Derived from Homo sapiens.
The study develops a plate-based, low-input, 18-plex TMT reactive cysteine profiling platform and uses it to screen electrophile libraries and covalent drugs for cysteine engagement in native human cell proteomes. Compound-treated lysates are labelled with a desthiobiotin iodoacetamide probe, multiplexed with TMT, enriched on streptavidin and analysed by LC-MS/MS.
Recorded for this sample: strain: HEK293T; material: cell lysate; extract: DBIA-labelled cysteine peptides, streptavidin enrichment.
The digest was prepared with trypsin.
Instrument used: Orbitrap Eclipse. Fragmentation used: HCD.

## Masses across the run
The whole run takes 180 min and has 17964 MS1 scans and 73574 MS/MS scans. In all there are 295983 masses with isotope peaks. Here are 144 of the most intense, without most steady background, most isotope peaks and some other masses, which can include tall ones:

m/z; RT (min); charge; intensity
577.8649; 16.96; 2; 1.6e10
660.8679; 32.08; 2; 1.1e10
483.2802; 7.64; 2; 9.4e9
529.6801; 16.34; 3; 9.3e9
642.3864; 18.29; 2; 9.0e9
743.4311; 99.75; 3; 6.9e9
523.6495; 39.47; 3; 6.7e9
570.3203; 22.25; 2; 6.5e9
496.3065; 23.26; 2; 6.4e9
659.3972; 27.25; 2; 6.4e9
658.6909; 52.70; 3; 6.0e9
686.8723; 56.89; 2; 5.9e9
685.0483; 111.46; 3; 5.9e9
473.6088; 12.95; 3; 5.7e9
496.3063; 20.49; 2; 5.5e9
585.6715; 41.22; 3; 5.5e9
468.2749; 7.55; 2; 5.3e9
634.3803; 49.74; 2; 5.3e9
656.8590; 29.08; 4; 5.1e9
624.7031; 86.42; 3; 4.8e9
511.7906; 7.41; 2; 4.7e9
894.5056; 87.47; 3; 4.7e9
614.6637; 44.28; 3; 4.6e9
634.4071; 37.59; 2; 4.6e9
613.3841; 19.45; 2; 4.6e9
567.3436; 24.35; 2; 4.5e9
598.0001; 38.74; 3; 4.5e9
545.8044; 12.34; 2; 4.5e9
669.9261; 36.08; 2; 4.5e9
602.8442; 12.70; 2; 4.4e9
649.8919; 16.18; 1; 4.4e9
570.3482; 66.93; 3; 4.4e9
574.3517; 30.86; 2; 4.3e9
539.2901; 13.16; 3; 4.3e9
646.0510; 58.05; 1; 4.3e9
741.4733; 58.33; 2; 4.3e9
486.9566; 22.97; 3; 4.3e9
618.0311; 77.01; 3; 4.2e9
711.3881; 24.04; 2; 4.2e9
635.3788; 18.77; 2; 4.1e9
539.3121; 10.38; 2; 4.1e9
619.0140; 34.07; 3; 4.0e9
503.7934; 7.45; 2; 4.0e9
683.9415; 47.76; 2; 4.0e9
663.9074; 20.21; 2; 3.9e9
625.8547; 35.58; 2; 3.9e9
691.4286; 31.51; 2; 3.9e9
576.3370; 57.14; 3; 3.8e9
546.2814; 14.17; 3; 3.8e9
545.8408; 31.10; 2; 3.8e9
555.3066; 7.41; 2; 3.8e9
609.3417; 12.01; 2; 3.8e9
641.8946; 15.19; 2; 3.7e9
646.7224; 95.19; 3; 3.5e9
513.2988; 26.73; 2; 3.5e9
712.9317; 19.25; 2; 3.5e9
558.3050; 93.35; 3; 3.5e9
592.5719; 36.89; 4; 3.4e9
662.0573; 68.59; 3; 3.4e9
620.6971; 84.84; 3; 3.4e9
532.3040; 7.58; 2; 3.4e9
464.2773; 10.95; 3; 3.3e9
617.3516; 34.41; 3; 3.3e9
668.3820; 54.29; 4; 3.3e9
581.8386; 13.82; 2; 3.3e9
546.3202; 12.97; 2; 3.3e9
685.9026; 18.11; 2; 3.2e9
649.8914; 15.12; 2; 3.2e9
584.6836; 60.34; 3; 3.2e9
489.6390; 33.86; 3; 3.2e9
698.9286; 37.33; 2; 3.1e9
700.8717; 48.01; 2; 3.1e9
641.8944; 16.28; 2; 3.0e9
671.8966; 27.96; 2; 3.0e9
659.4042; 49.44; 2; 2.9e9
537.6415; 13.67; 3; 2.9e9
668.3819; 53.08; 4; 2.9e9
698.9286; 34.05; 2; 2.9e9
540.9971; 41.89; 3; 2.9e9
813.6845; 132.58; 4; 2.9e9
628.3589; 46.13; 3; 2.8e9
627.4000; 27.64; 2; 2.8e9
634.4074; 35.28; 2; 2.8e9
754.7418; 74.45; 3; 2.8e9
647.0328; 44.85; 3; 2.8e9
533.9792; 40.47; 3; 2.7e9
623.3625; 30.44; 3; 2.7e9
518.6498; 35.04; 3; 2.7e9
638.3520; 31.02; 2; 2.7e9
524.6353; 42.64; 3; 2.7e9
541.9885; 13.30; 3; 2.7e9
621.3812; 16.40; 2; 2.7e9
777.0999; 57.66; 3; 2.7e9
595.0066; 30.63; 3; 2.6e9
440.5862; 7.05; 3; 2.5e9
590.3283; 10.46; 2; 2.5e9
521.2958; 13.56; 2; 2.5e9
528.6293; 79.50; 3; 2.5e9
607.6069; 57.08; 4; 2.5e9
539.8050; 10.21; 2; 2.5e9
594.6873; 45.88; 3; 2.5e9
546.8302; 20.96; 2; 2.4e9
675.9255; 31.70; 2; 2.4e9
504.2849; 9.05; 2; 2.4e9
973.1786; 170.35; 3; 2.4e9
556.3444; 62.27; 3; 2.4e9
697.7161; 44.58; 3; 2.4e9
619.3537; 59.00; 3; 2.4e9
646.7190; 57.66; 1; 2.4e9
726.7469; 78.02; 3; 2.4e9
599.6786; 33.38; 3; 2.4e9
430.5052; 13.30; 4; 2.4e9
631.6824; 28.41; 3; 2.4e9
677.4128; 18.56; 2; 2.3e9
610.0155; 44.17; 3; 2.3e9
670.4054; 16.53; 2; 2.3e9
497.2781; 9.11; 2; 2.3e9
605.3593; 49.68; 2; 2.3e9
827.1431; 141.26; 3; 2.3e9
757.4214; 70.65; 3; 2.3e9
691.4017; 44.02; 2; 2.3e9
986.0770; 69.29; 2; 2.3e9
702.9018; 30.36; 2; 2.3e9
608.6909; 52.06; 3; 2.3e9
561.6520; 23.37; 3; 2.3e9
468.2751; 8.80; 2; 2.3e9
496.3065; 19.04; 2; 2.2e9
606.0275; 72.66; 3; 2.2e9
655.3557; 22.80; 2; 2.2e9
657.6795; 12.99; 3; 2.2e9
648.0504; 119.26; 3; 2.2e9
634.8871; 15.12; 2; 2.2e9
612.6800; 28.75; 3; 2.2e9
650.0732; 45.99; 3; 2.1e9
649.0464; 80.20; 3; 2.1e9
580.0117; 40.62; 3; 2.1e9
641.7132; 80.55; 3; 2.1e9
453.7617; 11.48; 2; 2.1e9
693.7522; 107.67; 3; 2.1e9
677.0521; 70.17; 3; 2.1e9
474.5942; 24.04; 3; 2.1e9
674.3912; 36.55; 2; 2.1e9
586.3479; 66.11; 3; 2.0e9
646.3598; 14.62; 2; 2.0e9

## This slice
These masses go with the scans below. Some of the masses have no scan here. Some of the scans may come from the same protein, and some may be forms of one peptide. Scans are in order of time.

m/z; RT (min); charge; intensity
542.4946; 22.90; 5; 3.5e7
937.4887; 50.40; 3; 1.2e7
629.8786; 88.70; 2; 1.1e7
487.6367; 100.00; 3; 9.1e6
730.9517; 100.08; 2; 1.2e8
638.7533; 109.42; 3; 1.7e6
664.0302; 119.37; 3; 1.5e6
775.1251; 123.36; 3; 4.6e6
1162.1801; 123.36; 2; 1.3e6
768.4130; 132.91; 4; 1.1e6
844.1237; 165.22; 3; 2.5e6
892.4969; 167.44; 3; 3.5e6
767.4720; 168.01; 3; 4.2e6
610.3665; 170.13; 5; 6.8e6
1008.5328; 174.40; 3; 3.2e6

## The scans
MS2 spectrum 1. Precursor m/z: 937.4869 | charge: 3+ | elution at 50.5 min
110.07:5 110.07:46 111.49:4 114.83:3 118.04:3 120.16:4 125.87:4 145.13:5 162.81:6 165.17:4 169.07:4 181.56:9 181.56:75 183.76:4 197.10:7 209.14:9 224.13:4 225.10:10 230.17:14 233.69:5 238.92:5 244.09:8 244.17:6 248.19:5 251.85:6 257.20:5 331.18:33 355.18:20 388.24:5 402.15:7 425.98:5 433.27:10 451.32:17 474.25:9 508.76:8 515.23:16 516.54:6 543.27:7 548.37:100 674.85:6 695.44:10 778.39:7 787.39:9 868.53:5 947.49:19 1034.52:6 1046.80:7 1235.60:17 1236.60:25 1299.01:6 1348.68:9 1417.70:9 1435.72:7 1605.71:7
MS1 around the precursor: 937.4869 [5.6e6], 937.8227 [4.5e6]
Assigned peaks: 451.32: y1 | 548.37: y2 | 1235.60: b9 | 1348.68: b10 | 110.07: H immonium | 1236.60: b9 13C
First choice: [TMTpro]-GGENIYPAELEDFFHTHPK[TMTpro] at M+1 - 20%; [TMTpro]-GGEN[Deamidated]IYPAELEDFFHTHPK[TMTpro] - 15%; [TMTpro]-SDVTEREGC[Carbamidomethyl]REHILEDEK[TMTpro] - 10%
Source protein: Medium-chain acyl-CoA ligase ACSF2, mitochondrial (ACSF2, Q96CM8), if the peptide is right

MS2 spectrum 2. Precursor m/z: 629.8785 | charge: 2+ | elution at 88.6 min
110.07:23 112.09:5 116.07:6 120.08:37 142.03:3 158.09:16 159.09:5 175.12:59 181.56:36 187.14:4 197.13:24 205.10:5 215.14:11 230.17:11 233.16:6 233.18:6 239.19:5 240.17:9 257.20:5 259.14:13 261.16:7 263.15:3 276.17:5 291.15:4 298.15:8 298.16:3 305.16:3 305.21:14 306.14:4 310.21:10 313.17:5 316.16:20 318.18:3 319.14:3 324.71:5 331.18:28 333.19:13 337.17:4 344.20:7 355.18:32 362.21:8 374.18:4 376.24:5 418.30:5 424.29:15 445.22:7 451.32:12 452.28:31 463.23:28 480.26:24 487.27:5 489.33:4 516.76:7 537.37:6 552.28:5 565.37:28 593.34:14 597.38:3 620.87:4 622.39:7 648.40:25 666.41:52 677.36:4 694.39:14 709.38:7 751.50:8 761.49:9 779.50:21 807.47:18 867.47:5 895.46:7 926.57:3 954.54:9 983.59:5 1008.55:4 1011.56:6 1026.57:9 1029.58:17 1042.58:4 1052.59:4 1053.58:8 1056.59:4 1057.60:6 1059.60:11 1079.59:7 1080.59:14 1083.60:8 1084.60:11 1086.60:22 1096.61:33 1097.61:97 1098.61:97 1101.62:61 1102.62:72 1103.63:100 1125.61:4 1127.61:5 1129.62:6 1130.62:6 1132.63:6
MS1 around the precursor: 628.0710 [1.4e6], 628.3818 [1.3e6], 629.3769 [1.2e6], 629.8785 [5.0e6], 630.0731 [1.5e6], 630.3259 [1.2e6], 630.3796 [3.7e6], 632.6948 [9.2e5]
Assigned peaks: 175.12: y1 | 276.17: y2 | 333.19: y3 | 480.26: y4 | 593.34: y5 | 694.39: y6 | 807.47: y7 | 452.28: b1 | 565.37: b2 | 666.41: b3 | 779.50: b4 | 926.57: b5 | 983.59: b6 | 158.09: y1-NH3 | 259.14: y2-NH3 | 316.16: y3-NH3 | 463.23: y4-NH3 | 677.36: y6-NH3 | 648.40: b3-H2O | 761.49: b4-H2O | 424.29: a1 | 537.37: a2 | 751.50: a4 | 620.87: precursor-H2O 2+ | 306.14: internal FGT | 318.18: internal IFG | 344.20: internal TIF-H2O | 362.21: internal TIF | 112.09: R-NH3 immonium | 120.08: F immonium | 305.21: whole tag
First choice: [TMTpro]-FITIFGTR - 99%
Source protein: Annexin A5 (ANXA5, P08758)

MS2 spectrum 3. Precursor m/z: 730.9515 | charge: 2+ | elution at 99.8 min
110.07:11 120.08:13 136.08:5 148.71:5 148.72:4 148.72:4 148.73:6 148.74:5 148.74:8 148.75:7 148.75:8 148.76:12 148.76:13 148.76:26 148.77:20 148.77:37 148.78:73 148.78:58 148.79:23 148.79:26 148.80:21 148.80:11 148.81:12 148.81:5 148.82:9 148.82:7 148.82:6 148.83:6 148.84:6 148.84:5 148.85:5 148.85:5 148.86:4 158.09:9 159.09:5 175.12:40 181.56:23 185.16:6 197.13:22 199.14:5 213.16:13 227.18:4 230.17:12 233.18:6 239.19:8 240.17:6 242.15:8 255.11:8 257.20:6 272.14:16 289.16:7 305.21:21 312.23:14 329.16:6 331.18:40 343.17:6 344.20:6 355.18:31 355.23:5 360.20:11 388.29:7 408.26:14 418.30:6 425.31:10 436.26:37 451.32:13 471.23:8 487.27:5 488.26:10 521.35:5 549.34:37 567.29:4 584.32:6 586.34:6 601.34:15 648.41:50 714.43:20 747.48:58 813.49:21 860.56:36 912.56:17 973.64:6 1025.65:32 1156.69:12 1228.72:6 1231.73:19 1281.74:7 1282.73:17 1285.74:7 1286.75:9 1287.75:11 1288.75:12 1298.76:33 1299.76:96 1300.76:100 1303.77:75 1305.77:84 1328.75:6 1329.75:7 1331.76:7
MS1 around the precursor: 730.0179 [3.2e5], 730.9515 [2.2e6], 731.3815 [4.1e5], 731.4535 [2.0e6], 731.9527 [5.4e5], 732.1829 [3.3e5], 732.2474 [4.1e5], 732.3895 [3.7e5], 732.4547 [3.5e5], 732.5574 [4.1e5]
Assigned peaks: 175.12: y1 | 289.16: y2 | 360.20: y3 | 488.26: y4 | 601.34: y5 | 714.43: y6 | 813.49: y7 | 912.56: y8 | 1025.65: y9 | 436.26: b1 | 549.34: b2 | 648.41: b3 | 747.48: b4 | 860.56: b5 | 973.64: b6 | 158.09: y1-NH3 | 272.14: y2-NH3 | 343.17: y3-NH3 | 471.23: y4-NH3 | 584.32: y5-NH3 | 408.26: a1 | 521.35: a2 | 312.23: internal LVV | 355.23: internal LLQ | 425.31: internal LVVL | 305.21: whole tag
First choice: [TMTpro]-MLVVLLQANR - 99%
Source protein: Annexin A5 (ANXA5, P08758)

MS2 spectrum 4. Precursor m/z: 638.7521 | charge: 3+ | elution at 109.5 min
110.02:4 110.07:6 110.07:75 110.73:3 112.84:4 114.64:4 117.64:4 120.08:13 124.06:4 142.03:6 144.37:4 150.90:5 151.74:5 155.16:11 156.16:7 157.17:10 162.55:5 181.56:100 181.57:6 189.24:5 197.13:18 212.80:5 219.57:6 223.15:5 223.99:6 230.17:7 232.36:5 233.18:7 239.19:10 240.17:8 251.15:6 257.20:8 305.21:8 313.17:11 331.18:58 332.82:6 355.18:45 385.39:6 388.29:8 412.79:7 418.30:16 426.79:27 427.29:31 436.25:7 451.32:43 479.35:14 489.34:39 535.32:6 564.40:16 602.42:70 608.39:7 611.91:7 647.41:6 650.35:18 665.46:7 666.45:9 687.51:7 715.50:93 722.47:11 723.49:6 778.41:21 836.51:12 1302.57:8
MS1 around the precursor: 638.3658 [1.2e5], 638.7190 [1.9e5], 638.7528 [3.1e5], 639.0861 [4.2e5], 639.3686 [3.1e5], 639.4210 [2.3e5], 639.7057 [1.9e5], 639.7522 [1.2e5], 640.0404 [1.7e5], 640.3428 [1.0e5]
Assigned peaks: 451.32: y1 | 564.40: y2 | 665.46: y3 | 722.47: y4 | 836.51: y5 | 418.30: b1 | 489.34: b2 | 602.42: b3 | 715.50: b4 | 426.79: b5 2+ | 687.51: a4 | 223.15: internal LH-CO | 251.15: internal LH | 110.07: H immonium | 305.21: whole tag
First choice: [TMTpro]-LAILHLINGTIK[TMTpro] - 99%
Source protein: Protein virilizer homolog (VIRMA, Q69YN4)

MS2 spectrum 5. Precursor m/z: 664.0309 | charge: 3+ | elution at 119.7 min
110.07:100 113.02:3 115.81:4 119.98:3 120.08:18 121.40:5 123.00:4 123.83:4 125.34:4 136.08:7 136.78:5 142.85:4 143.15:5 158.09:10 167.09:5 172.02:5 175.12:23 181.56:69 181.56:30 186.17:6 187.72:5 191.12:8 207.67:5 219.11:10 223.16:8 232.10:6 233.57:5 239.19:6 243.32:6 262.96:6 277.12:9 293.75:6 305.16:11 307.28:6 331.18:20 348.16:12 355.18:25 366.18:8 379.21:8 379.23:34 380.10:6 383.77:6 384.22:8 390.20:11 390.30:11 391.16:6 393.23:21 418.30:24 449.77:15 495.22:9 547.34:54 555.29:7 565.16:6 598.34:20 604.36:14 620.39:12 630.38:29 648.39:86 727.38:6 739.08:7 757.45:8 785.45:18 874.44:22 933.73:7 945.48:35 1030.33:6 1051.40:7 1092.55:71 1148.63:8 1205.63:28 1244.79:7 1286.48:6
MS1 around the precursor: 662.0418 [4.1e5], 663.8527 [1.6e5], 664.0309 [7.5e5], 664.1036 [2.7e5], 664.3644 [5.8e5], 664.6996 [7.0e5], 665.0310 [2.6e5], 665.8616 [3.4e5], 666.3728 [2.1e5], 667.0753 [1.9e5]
Assigned peaks: 175.12: y1 | 598.34: y4 | 727.38: y5 | 874.44: y6 | 945.48: y7 | 1092.55: y8 | 1205.63: y9 | 418.30: b1 | 547.34: b2 | 648.39: b3 | 785.45: b4 | 393.23: b4 2+ | 449.77: b5 2+ | 158.09: y1-NH3 | 305.16: y2-NH3 | 630.38: b3-H2O | 384.22: b4-H2O 2+ | 390.30: a1 | 620.39: a3 | 757.45: a4 | 191.12: internal FA-CO | 219.11: internal FA | 277.12: internal FE | 348.16: internal AFE | 366.18: internal FAF | 390.20: internal FEI | 495.22: internal FAFE | 110.07: H immonium | 120.08: F immonium | 136.08: Y immonium
First choice: [TMTpro]-IETHLFAFEIYFR - 99%
Source protein: N-alpha-acetyltransferase 15, NatA auxiliary subunit (NAA15, Q9BXJ9)

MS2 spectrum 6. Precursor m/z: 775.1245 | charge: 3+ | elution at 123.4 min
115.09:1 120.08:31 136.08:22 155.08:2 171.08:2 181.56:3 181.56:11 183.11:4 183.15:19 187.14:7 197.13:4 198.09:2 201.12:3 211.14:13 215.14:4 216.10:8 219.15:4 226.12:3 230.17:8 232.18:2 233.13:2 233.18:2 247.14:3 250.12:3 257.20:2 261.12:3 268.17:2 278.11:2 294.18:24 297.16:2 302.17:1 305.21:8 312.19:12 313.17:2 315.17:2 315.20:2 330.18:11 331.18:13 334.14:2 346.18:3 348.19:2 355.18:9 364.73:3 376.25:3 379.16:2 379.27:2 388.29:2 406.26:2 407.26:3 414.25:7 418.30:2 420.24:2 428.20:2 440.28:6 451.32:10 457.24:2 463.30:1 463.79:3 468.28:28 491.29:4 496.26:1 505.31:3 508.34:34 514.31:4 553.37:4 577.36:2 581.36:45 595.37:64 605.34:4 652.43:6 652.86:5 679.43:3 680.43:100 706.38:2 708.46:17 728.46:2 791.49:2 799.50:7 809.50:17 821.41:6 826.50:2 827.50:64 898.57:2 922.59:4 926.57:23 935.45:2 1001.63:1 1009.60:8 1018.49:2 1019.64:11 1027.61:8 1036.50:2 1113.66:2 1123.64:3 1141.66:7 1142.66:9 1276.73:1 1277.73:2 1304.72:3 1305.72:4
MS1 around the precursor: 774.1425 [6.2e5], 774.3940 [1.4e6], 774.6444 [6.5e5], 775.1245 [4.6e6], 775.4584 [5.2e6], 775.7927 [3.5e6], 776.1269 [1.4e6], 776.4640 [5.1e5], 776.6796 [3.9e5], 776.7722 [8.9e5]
Assigned peaks: 451.32: y1 | 508.34: y2 | 595.37: y3 | 708.46: y4 | 809.50: y5 | 922.59: y6 | 1019.64: y7 | 468.28: b1 | 581.36: b2 | 680.43: b3 | 827.50: b4 | 926.57: b5 | 1027.61: b6 | 1141.66: b7 | 1304.72: b8 | 577.36: y3-H2O | 791.49: y5-H2O | 1001.63: y7-H2O | 1009.60: b6-H2O | 1123.64: b7-H2O | 440.28: a1 | 553.37: a2 | 652.43: a3 | 799.50: a4 | 898.57: a5 | 1113.66: a7 | 1276.73: a8 | 183.11: internal VT-H2O | 183.15: internal PL-CO | 187.14: internal LT-CO | 197.13: internal LT-H2O | 198.09: internal TN-H2O | 201.12: internal VT | 211.14: internal PL | 215.14: internal LT | 216.10: internal TN | 219.15: internal VF-CO | 233.13: internal YP-CO | 247.14: internal VF | 250.12: internal NY-CO | 261.12: internal YP | 278.11: internal NY | 294.18: internal PLT-H2O | 297.16: internal VTN-H2O | 302.17: internal TIS | 312.19: internal PLT | 315.17: internal VTN | 330.18: internal FVT-H2O | 348.19: internal FVT | 379.16: internal TNY | 120.08: F immonium | 136.08: Y immonium | 305.21: whole tag | 1142.66: b7 13C | 1277.73: a8 13C
First choice: [TMTpro]-YIVFVTNYPLTISGK[TMTpro] - 99%
Source protein: Medium-chain acyl-CoA ligase ACSF2, mitochondrial (ACSF2, Q96CM8)

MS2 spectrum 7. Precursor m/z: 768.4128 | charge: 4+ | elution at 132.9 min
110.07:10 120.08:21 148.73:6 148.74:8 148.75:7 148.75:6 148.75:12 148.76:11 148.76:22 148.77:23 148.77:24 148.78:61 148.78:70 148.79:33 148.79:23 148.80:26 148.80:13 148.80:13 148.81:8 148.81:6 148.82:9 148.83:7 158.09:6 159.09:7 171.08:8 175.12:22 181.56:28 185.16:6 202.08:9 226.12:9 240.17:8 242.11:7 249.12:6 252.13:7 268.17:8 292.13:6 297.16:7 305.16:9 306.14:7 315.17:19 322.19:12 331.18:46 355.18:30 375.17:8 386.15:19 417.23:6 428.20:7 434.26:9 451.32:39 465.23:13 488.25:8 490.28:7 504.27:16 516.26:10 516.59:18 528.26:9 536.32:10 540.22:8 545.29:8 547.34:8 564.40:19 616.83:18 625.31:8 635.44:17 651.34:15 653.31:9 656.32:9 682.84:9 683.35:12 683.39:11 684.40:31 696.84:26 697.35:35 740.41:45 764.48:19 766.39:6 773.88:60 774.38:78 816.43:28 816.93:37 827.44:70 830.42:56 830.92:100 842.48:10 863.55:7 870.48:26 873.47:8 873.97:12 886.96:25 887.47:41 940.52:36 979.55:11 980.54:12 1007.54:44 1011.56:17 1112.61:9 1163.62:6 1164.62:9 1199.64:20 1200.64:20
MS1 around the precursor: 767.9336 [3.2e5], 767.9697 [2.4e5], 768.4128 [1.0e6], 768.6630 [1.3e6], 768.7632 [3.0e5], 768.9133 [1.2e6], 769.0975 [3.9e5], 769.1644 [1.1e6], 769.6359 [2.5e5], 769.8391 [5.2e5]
Assigned peaks: 175.12: y1 | 322.19: y2 | 536.32: y4 | 683.39: y5 | 740.41: y6 | 827.44: y7 | 940.52: y8 | 1011.56: y9 | 1112.61: y10 | 1199.64: y11 | 434.26: b1 | 547.34: b2 | 684.40: b3 | 870.48: b4 | 1007.54: b5 | 504.27: b5 2+ | 616.83: b7 2+ | 696.84: b8 2+ | 773.88: b10 2+ | 516.26: b10 3+ | 830.42: b11 2+ | 886.96: b12 2+ | 158.09: y1-NH3 | 305.16: y2-NH3 | 842.48: a4 | 979.55: a5 | 268.17: internal PGL | 292.13: internal SGF | 306.14: internal GFT | 386.15: internal PQC[Carbamidomethyl] | 428.20: internal C[Carbamidomethyl]PGL | 540.22: internal PQC[Carbamidomethyl]PG | 653.31: internal PQC[Carbamidomethyl]PGL | 110.07: H immonium | 120.08: F immonium | 159.09: W immonium | 697.35: b8 2+ 13C | 774.38: b10 2+ 13C | 830.92: b11 2+ 13C | 887.47: b12 2+ 13C | 980.54: a5 13C | 1200.64: y11 13C
First choice: [TMTpro]-ELHWHPQC[Carbamidomethyl]PGLLVSTALSGFTIFR - 99%
Source protein: Glutamate-rich WD repeat-containing protein 1 (GRWD1, Q9BQ67)

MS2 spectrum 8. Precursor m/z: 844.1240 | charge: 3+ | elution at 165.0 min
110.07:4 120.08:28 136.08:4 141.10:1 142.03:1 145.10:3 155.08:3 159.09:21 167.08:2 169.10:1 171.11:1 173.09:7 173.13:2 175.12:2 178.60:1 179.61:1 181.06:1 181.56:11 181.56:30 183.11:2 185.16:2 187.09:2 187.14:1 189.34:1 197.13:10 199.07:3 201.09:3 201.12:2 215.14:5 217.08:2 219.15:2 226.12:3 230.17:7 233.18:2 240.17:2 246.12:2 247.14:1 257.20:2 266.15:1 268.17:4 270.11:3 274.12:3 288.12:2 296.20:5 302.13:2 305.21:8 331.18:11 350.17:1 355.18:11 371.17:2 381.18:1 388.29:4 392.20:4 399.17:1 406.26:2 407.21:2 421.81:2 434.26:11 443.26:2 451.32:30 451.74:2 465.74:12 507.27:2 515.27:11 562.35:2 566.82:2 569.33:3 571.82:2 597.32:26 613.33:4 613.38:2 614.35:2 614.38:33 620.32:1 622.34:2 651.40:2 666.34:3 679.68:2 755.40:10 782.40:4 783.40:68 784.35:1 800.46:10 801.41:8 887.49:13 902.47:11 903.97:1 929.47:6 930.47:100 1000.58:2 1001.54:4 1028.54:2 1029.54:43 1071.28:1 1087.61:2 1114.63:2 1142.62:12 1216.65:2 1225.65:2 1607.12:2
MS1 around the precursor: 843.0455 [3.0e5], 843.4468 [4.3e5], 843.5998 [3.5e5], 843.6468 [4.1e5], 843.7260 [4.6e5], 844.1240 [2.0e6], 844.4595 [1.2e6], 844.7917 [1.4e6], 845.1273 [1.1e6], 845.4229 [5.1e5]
Assigned peaks: 451.32: y1 | 614.38: y2 | 800.46: y3 | 887.49: y4 | 1000.58: y5 | 1087.61: y6 | 1216.65: y7 | 434.26: b1 | 597.32: b2 | 783.40: b3 | 930.47: b4 | 1029.54: b5 | 1142.62: b6 | 1225.65: b7-H2O | 406.26: a1 | 569.33: a2 | 755.40: a3 | 902.47: a4 | 1001.54: a5 | 1114.63: a6 | 145.10: internal TA-CO | 155.08: internal TA-H2O | 173.09: internal TA | 173.13: internal SL-CO | 183.11: internal SL-H2O | 187.14: internal LT-CO | 197.13: internal LT-H2O | 199.07: internal ES-H2O | 201.09: internal AE | 201.12: internal SL | 215.14: internal LT | 217.08: internal ES | 219.15: internal FV-CO | 246.12: internal SW-CO | 247.14: internal FV | 270.11: internal AES-H2O | 274.12: internal SW | 288.12: internal AES | 302.13: internal TAE | 120.08: F immonium | 136.08: Y immonium | 159.09: W immonium | 305.21: whole tag
First choice: [TMTpro]-EYWFVLTAESLSWYK[TMTpro] - 99%
Source protein: Dynamin-2 (DNM2, P50570)

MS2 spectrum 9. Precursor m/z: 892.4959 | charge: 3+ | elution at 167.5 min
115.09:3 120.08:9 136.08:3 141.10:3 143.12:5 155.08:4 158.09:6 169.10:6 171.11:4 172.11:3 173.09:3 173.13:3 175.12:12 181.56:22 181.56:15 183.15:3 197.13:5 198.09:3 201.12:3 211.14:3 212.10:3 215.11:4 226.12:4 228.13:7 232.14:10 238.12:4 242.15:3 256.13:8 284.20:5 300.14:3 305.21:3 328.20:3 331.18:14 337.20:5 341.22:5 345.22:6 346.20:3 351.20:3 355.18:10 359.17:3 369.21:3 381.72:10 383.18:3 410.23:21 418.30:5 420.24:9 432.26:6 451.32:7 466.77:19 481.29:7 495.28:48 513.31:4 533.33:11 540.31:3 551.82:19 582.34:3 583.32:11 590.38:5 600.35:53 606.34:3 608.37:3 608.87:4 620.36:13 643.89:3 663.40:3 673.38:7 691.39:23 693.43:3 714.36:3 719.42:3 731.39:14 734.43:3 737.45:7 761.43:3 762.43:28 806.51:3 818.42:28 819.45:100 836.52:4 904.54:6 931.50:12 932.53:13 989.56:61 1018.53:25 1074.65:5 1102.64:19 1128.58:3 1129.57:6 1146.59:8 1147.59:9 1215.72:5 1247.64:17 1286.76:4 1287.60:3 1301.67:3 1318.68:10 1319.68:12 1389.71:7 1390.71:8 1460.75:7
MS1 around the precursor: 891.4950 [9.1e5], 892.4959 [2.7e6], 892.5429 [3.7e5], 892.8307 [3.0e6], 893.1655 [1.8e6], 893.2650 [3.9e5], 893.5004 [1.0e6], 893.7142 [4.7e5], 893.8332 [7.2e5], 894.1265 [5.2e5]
Assigned peaks: 175.12: y1 | 232.14: y2 | 345.22: y3 | 432.26: y4 | 600.35: y6 | 731.39: y7 | 818.42: y8 | 931.50: y9 | 1018.53: y10 | 1146.59: y11 | 1247.64: y12 | 1318.68: y13 | 1389.71: y14 | 1460.75: y15 | 420.24: b1 | 533.33: b2 | 620.36: b3 | 691.39: b4 | 762.43: b5 | 819.45: b6 | 932.53: b7 | 989.56: b8 | 1102.64: b9 | 1215.72: b10 | 1286.76: b11 | 158.09: y1-NH3 | 215.11: y2-NH3 | 328.20: y3-NH3 | 582.34: y6-H2O | 583.32: y6-NH3 | 714.36: y7-NH3 | 1128.58: y11-H2O | 1129.57: y11-NH3 | 673.38: b4-H2O | 663.40: a4 | 734.43: a5 | 904.54: a7 | 1074.65: a9 | 141.10: internal PA-CO | 143.12: internal GI-CO | 155.08: internal AT-H2O | 169.10: internal PA | 171.11: internal GI | 173.09: internal AT | 173.13: internal LS-CO | 201.12: internal LS | 228.13: internal GIG | 238.12: internal PAS-H2O | 242.15: internal AGI | 256.13: internal PAS | 284.20: internal IGL | 300.14: internal MPA | 341.22: internal GIGL | 369.21: internal PASL | 305.21: whole tag | 1147.59: y11 13C | 1319.68: y13 13C | 1390.71: y14 13C
First choice: [TMTpro]-DLSAAGIGLLAAATQSLSMPASLGR - 99%
Source protein: Matrin-3 (MATR3, P43243)

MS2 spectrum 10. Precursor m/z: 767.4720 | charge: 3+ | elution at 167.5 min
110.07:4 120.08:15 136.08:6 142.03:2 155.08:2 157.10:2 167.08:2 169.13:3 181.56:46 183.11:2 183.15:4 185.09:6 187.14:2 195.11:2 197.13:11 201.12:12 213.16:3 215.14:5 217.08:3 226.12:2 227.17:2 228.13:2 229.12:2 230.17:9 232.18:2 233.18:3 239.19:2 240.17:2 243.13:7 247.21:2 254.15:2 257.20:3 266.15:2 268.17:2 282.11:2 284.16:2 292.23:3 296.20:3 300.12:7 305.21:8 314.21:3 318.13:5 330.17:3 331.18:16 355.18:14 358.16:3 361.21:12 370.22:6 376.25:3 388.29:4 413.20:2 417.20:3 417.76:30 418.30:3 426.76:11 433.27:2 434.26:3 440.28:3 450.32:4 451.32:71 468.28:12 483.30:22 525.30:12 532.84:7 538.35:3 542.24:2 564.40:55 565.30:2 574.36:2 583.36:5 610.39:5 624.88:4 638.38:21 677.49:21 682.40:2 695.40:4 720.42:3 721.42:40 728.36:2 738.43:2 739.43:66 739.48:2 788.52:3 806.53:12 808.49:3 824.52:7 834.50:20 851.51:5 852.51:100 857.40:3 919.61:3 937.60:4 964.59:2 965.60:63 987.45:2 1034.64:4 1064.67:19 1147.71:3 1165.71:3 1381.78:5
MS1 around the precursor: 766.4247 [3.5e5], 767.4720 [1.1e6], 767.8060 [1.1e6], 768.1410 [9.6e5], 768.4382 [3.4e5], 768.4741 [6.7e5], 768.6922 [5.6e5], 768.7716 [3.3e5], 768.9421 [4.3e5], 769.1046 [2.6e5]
Assigned peaks: 451.32: y1 | 564.40: y2 | 677.49: y3 | 806.53: y4 | 919.61: y5 | 1034.64: y6 | 468.28: b1 | 525.30: b2 | 638.38: b3 | 739.43: b4 | 852.51: b5 | 965.60: b6 | 1064.67: b7 | 1165.71: b8 | 1381.78: b10 | 788.52: y4-H2O | 721.42: b4-H2O | 834.50: b5-H2O | 1147.71: b8-H2O | 440.28: a1 | 610.39: a3 | 824.52: a5 | 937.60: a6 | 183.11: internal VT-H2O | 187.14: internal LT-CO | 197.13: internal LT-H2O | 201.12: internal VT | 213.16: internal LV | 215.14: internal LT | 217.08: internal TD | 227.17: internal LL | 229.12: internal DL | 243.13: internal LE | 296.20: internal LVT-H2O | 300.12: internal TTD-H2O | 314.21: internal LVT | 318.13: internal TTD | 330.17: internal TDL | 358.16: internal DLE | 417.20: internal VTTD | 136.08: Y immonium | 305.21: whole tag
First choice: [TMTpro]-YGLTLLVTTDLELIK[TMTpro] - 99%
Source protein: Mitotic spindle assembly checkpoint protein MAD2A (MAD2L1, Q13257)

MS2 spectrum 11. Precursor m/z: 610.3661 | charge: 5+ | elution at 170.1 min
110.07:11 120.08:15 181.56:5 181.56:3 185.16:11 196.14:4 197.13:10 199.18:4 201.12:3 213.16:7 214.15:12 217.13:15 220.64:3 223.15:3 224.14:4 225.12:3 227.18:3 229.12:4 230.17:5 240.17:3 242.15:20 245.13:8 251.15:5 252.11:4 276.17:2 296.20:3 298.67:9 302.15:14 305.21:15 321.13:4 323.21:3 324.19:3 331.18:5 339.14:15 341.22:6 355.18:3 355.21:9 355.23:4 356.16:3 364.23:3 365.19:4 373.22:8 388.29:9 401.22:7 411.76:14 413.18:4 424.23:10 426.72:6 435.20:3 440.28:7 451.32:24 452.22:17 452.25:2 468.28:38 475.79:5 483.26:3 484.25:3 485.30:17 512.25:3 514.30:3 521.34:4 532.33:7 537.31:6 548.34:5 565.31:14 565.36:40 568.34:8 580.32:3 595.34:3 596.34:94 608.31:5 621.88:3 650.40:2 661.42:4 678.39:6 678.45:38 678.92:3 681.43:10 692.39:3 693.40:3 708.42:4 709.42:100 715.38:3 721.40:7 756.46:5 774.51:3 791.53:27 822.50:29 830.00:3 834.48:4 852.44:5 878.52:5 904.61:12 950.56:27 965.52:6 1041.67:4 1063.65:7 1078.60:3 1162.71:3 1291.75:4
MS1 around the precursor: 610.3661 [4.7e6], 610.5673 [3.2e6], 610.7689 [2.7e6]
Assigned peaks: 451.32: y1 | 565.36: y2 | 678.45: y3 | 791.53: y4 | 904.61: y5 | 1041.67: y6 | 521.34: y6 2+ | 621.88: y8 2+ | 756.46: y11 2+ | 830.00: y12 2+ | 878.52: y13 2+ | 468.28: b1 | 596.34: b2 | 709.42: b3 | 822.50: b4 | 950.56: b5 | 1063.65: b6 | 1162.71: b7 | 1291.75: b8 | 548.34: y2-NH3 | 661.42: y3-NH3 | 774.51: y4-NH3 | 692.39: b3-NH3 | 440.28: a1 | 568.34: a2 | 681.43: a3 | 185.16: internal LV-CO | 199.18: internal LL-CO | 201.12: internal IS | 213.16: internal LV | 214.15: internal QL-CO | 217.13: internal PF-CO | 223.15: internal HL-CO | 227.18: internal LL | 229.12: internal VE | 242.15: internal QL | 245.13: internal PF | 251.15: internal HL | 252.11: internal NH | 302.15: internal PFG | 321.13: internal SNH-H2O | 339.14: internal SNH | 341.22: internal QLV | 355.23: internal QLL | 364.23: internal HLI | 365.19: internal NHL | 401.22: internal PFGV | 452.22: internal ISNH | 514.30: internal PFGVI | 110.07: H immonium | 120.08: F immonium | 305.21: whole tag | 693.40: b3-NH3 13C
First choice: [TMTpro]-YQLLQLVEPFGVISNHLILNK[TMTpro] at M+1 - 99%
Source protein: Matrin-3 (MATR3, P43243)

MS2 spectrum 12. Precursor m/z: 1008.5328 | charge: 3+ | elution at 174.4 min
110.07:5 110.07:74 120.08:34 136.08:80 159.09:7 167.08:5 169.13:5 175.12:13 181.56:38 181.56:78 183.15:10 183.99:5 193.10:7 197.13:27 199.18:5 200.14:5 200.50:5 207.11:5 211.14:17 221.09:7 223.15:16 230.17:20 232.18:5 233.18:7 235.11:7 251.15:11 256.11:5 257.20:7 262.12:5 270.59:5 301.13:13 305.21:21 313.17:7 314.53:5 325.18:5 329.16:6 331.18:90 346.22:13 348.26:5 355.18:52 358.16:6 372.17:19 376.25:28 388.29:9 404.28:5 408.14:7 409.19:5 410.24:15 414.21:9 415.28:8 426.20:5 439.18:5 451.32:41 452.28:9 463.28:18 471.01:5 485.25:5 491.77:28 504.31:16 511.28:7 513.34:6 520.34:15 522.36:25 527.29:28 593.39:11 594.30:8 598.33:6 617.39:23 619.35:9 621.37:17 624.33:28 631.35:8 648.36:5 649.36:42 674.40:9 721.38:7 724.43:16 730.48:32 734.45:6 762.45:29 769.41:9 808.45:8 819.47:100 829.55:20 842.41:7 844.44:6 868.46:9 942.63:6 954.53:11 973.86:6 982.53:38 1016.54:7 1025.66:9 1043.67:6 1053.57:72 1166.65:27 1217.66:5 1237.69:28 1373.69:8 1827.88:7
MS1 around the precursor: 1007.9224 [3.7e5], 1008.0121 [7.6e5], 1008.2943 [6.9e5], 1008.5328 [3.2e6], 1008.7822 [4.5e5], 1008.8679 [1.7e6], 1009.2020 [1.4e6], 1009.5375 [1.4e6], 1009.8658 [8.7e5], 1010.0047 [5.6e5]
Assigned peaks: 451.32: y1 | 522.36: y2 | 593.39: y3 | 724.43: y4 | 1016.54: y6 | 1373.69: y9 | 376.25: b1 | 463.28: b2 | 649.36: b3 | 762.45: b4 | 819.47: b5 | 982.53: b6 | 1053.57: b7 | 1166.65: b8 | 1237.69: b9 | 769.41: b11 2+ | 631.35: b3-H2O | 348.26: a1 | 621.37: a3 | 734.45: a4 | 954.53: a6 | 193.10: internal GY-CO | 207.11: internal YA-CO | 221.09: internal GY | 223.15: internal HL-CO | 235.11: internal YA | 251.15: internal HL | 301.13: internal YH | 358.16: internal LED | 372.17: internal AYH | 408.14: internal EDY | 414.21: internal YHL | 485.25: internal IAYH | 110.07: H immonium | 136.08: Y immonium | 159.09: W immonium | 305.21: whole tag
First choice: [TMTpro]-ASWIGYAIAYHLLEDYEMAAK[TMTpro] - 99%
Source protein: N-alpha-acetyltransferase 15, NatA auxiliary subunit (NAA15, Q9BXJ9)

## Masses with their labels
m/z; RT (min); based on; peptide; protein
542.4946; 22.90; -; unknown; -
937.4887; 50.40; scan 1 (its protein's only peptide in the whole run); [TMTpro]-GGENIYPAELEDFFHTHPK[TMTpro] at M+1 (only a guess); ACSF2, if the peptide is right (rests on one peptide)
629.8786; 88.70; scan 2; [TMTpro]-FITIFGTR; ANXA5
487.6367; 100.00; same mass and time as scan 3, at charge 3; [TMTpro]-MLVVLLQANR; ANXA5
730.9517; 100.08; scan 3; [TMTpro]-MLVVLLQANR; ANXA5
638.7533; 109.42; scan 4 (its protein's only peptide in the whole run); [TMTpro]-LAILHLINGTIK[TMTpro]; VIRMA (rests on one peptide)
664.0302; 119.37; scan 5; [TMTpro]-IETHLFAFEIYFR; NAA15
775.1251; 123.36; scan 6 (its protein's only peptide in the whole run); [TMTpro]-YIVFVTNYPLTISGK[TMTpro]; ACSF2 (rests on one peptide)
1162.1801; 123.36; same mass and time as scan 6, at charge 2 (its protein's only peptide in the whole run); [TMTpro]-YIVFVTNYPLTISGK[TMTpro]; ACSF2 (rests on one peptide)
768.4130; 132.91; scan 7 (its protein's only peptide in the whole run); [TMTpro]-ELHWHPQC[Carbamidomethyl]PGLLVSTALSGFTIFR; GRWD1 (rests on one peptide)
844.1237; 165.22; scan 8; [TMTpro]-EYWFVLTAESLSWYK[TMTpro]; DNM2
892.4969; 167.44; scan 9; [TMTpro]-DLSAAGIGLLAAATQSLSMPASLGR; MATR3
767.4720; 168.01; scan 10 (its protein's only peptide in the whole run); [TMTpro]-YGLTLLVTTDLELIK[TMTpro]; MAD2L1 (rests on one peptide)
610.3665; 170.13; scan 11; [TMTpro]-YQLLQLVEPFGVISNHLILNK[TMTpro] at M+1; MATR3
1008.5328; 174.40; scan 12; [TMTpro]-ASWIGYAIAYHLLEDYEMAAK[TMTpro]; NAA15

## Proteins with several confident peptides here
- Scans 2 and 3: 2 peptides of Annexin A5 (ANXA5, P08758). These scans cover residues 152-161 and 194-201 of its 320 residues.
- Scans 5 and 12: 2 peptides of N-alpha-acetyltransferase 15, NatA auxiliary subunit (NAA15, Q9BXJ9). These scans cover residues 149-169 and 672-684 of its 866 residues.
- Scans 9 and 11: 2 peptides of Matrin-3 (MATR3, P43243). These scans cover residues 20-44 and 413-433 of its 847 residues.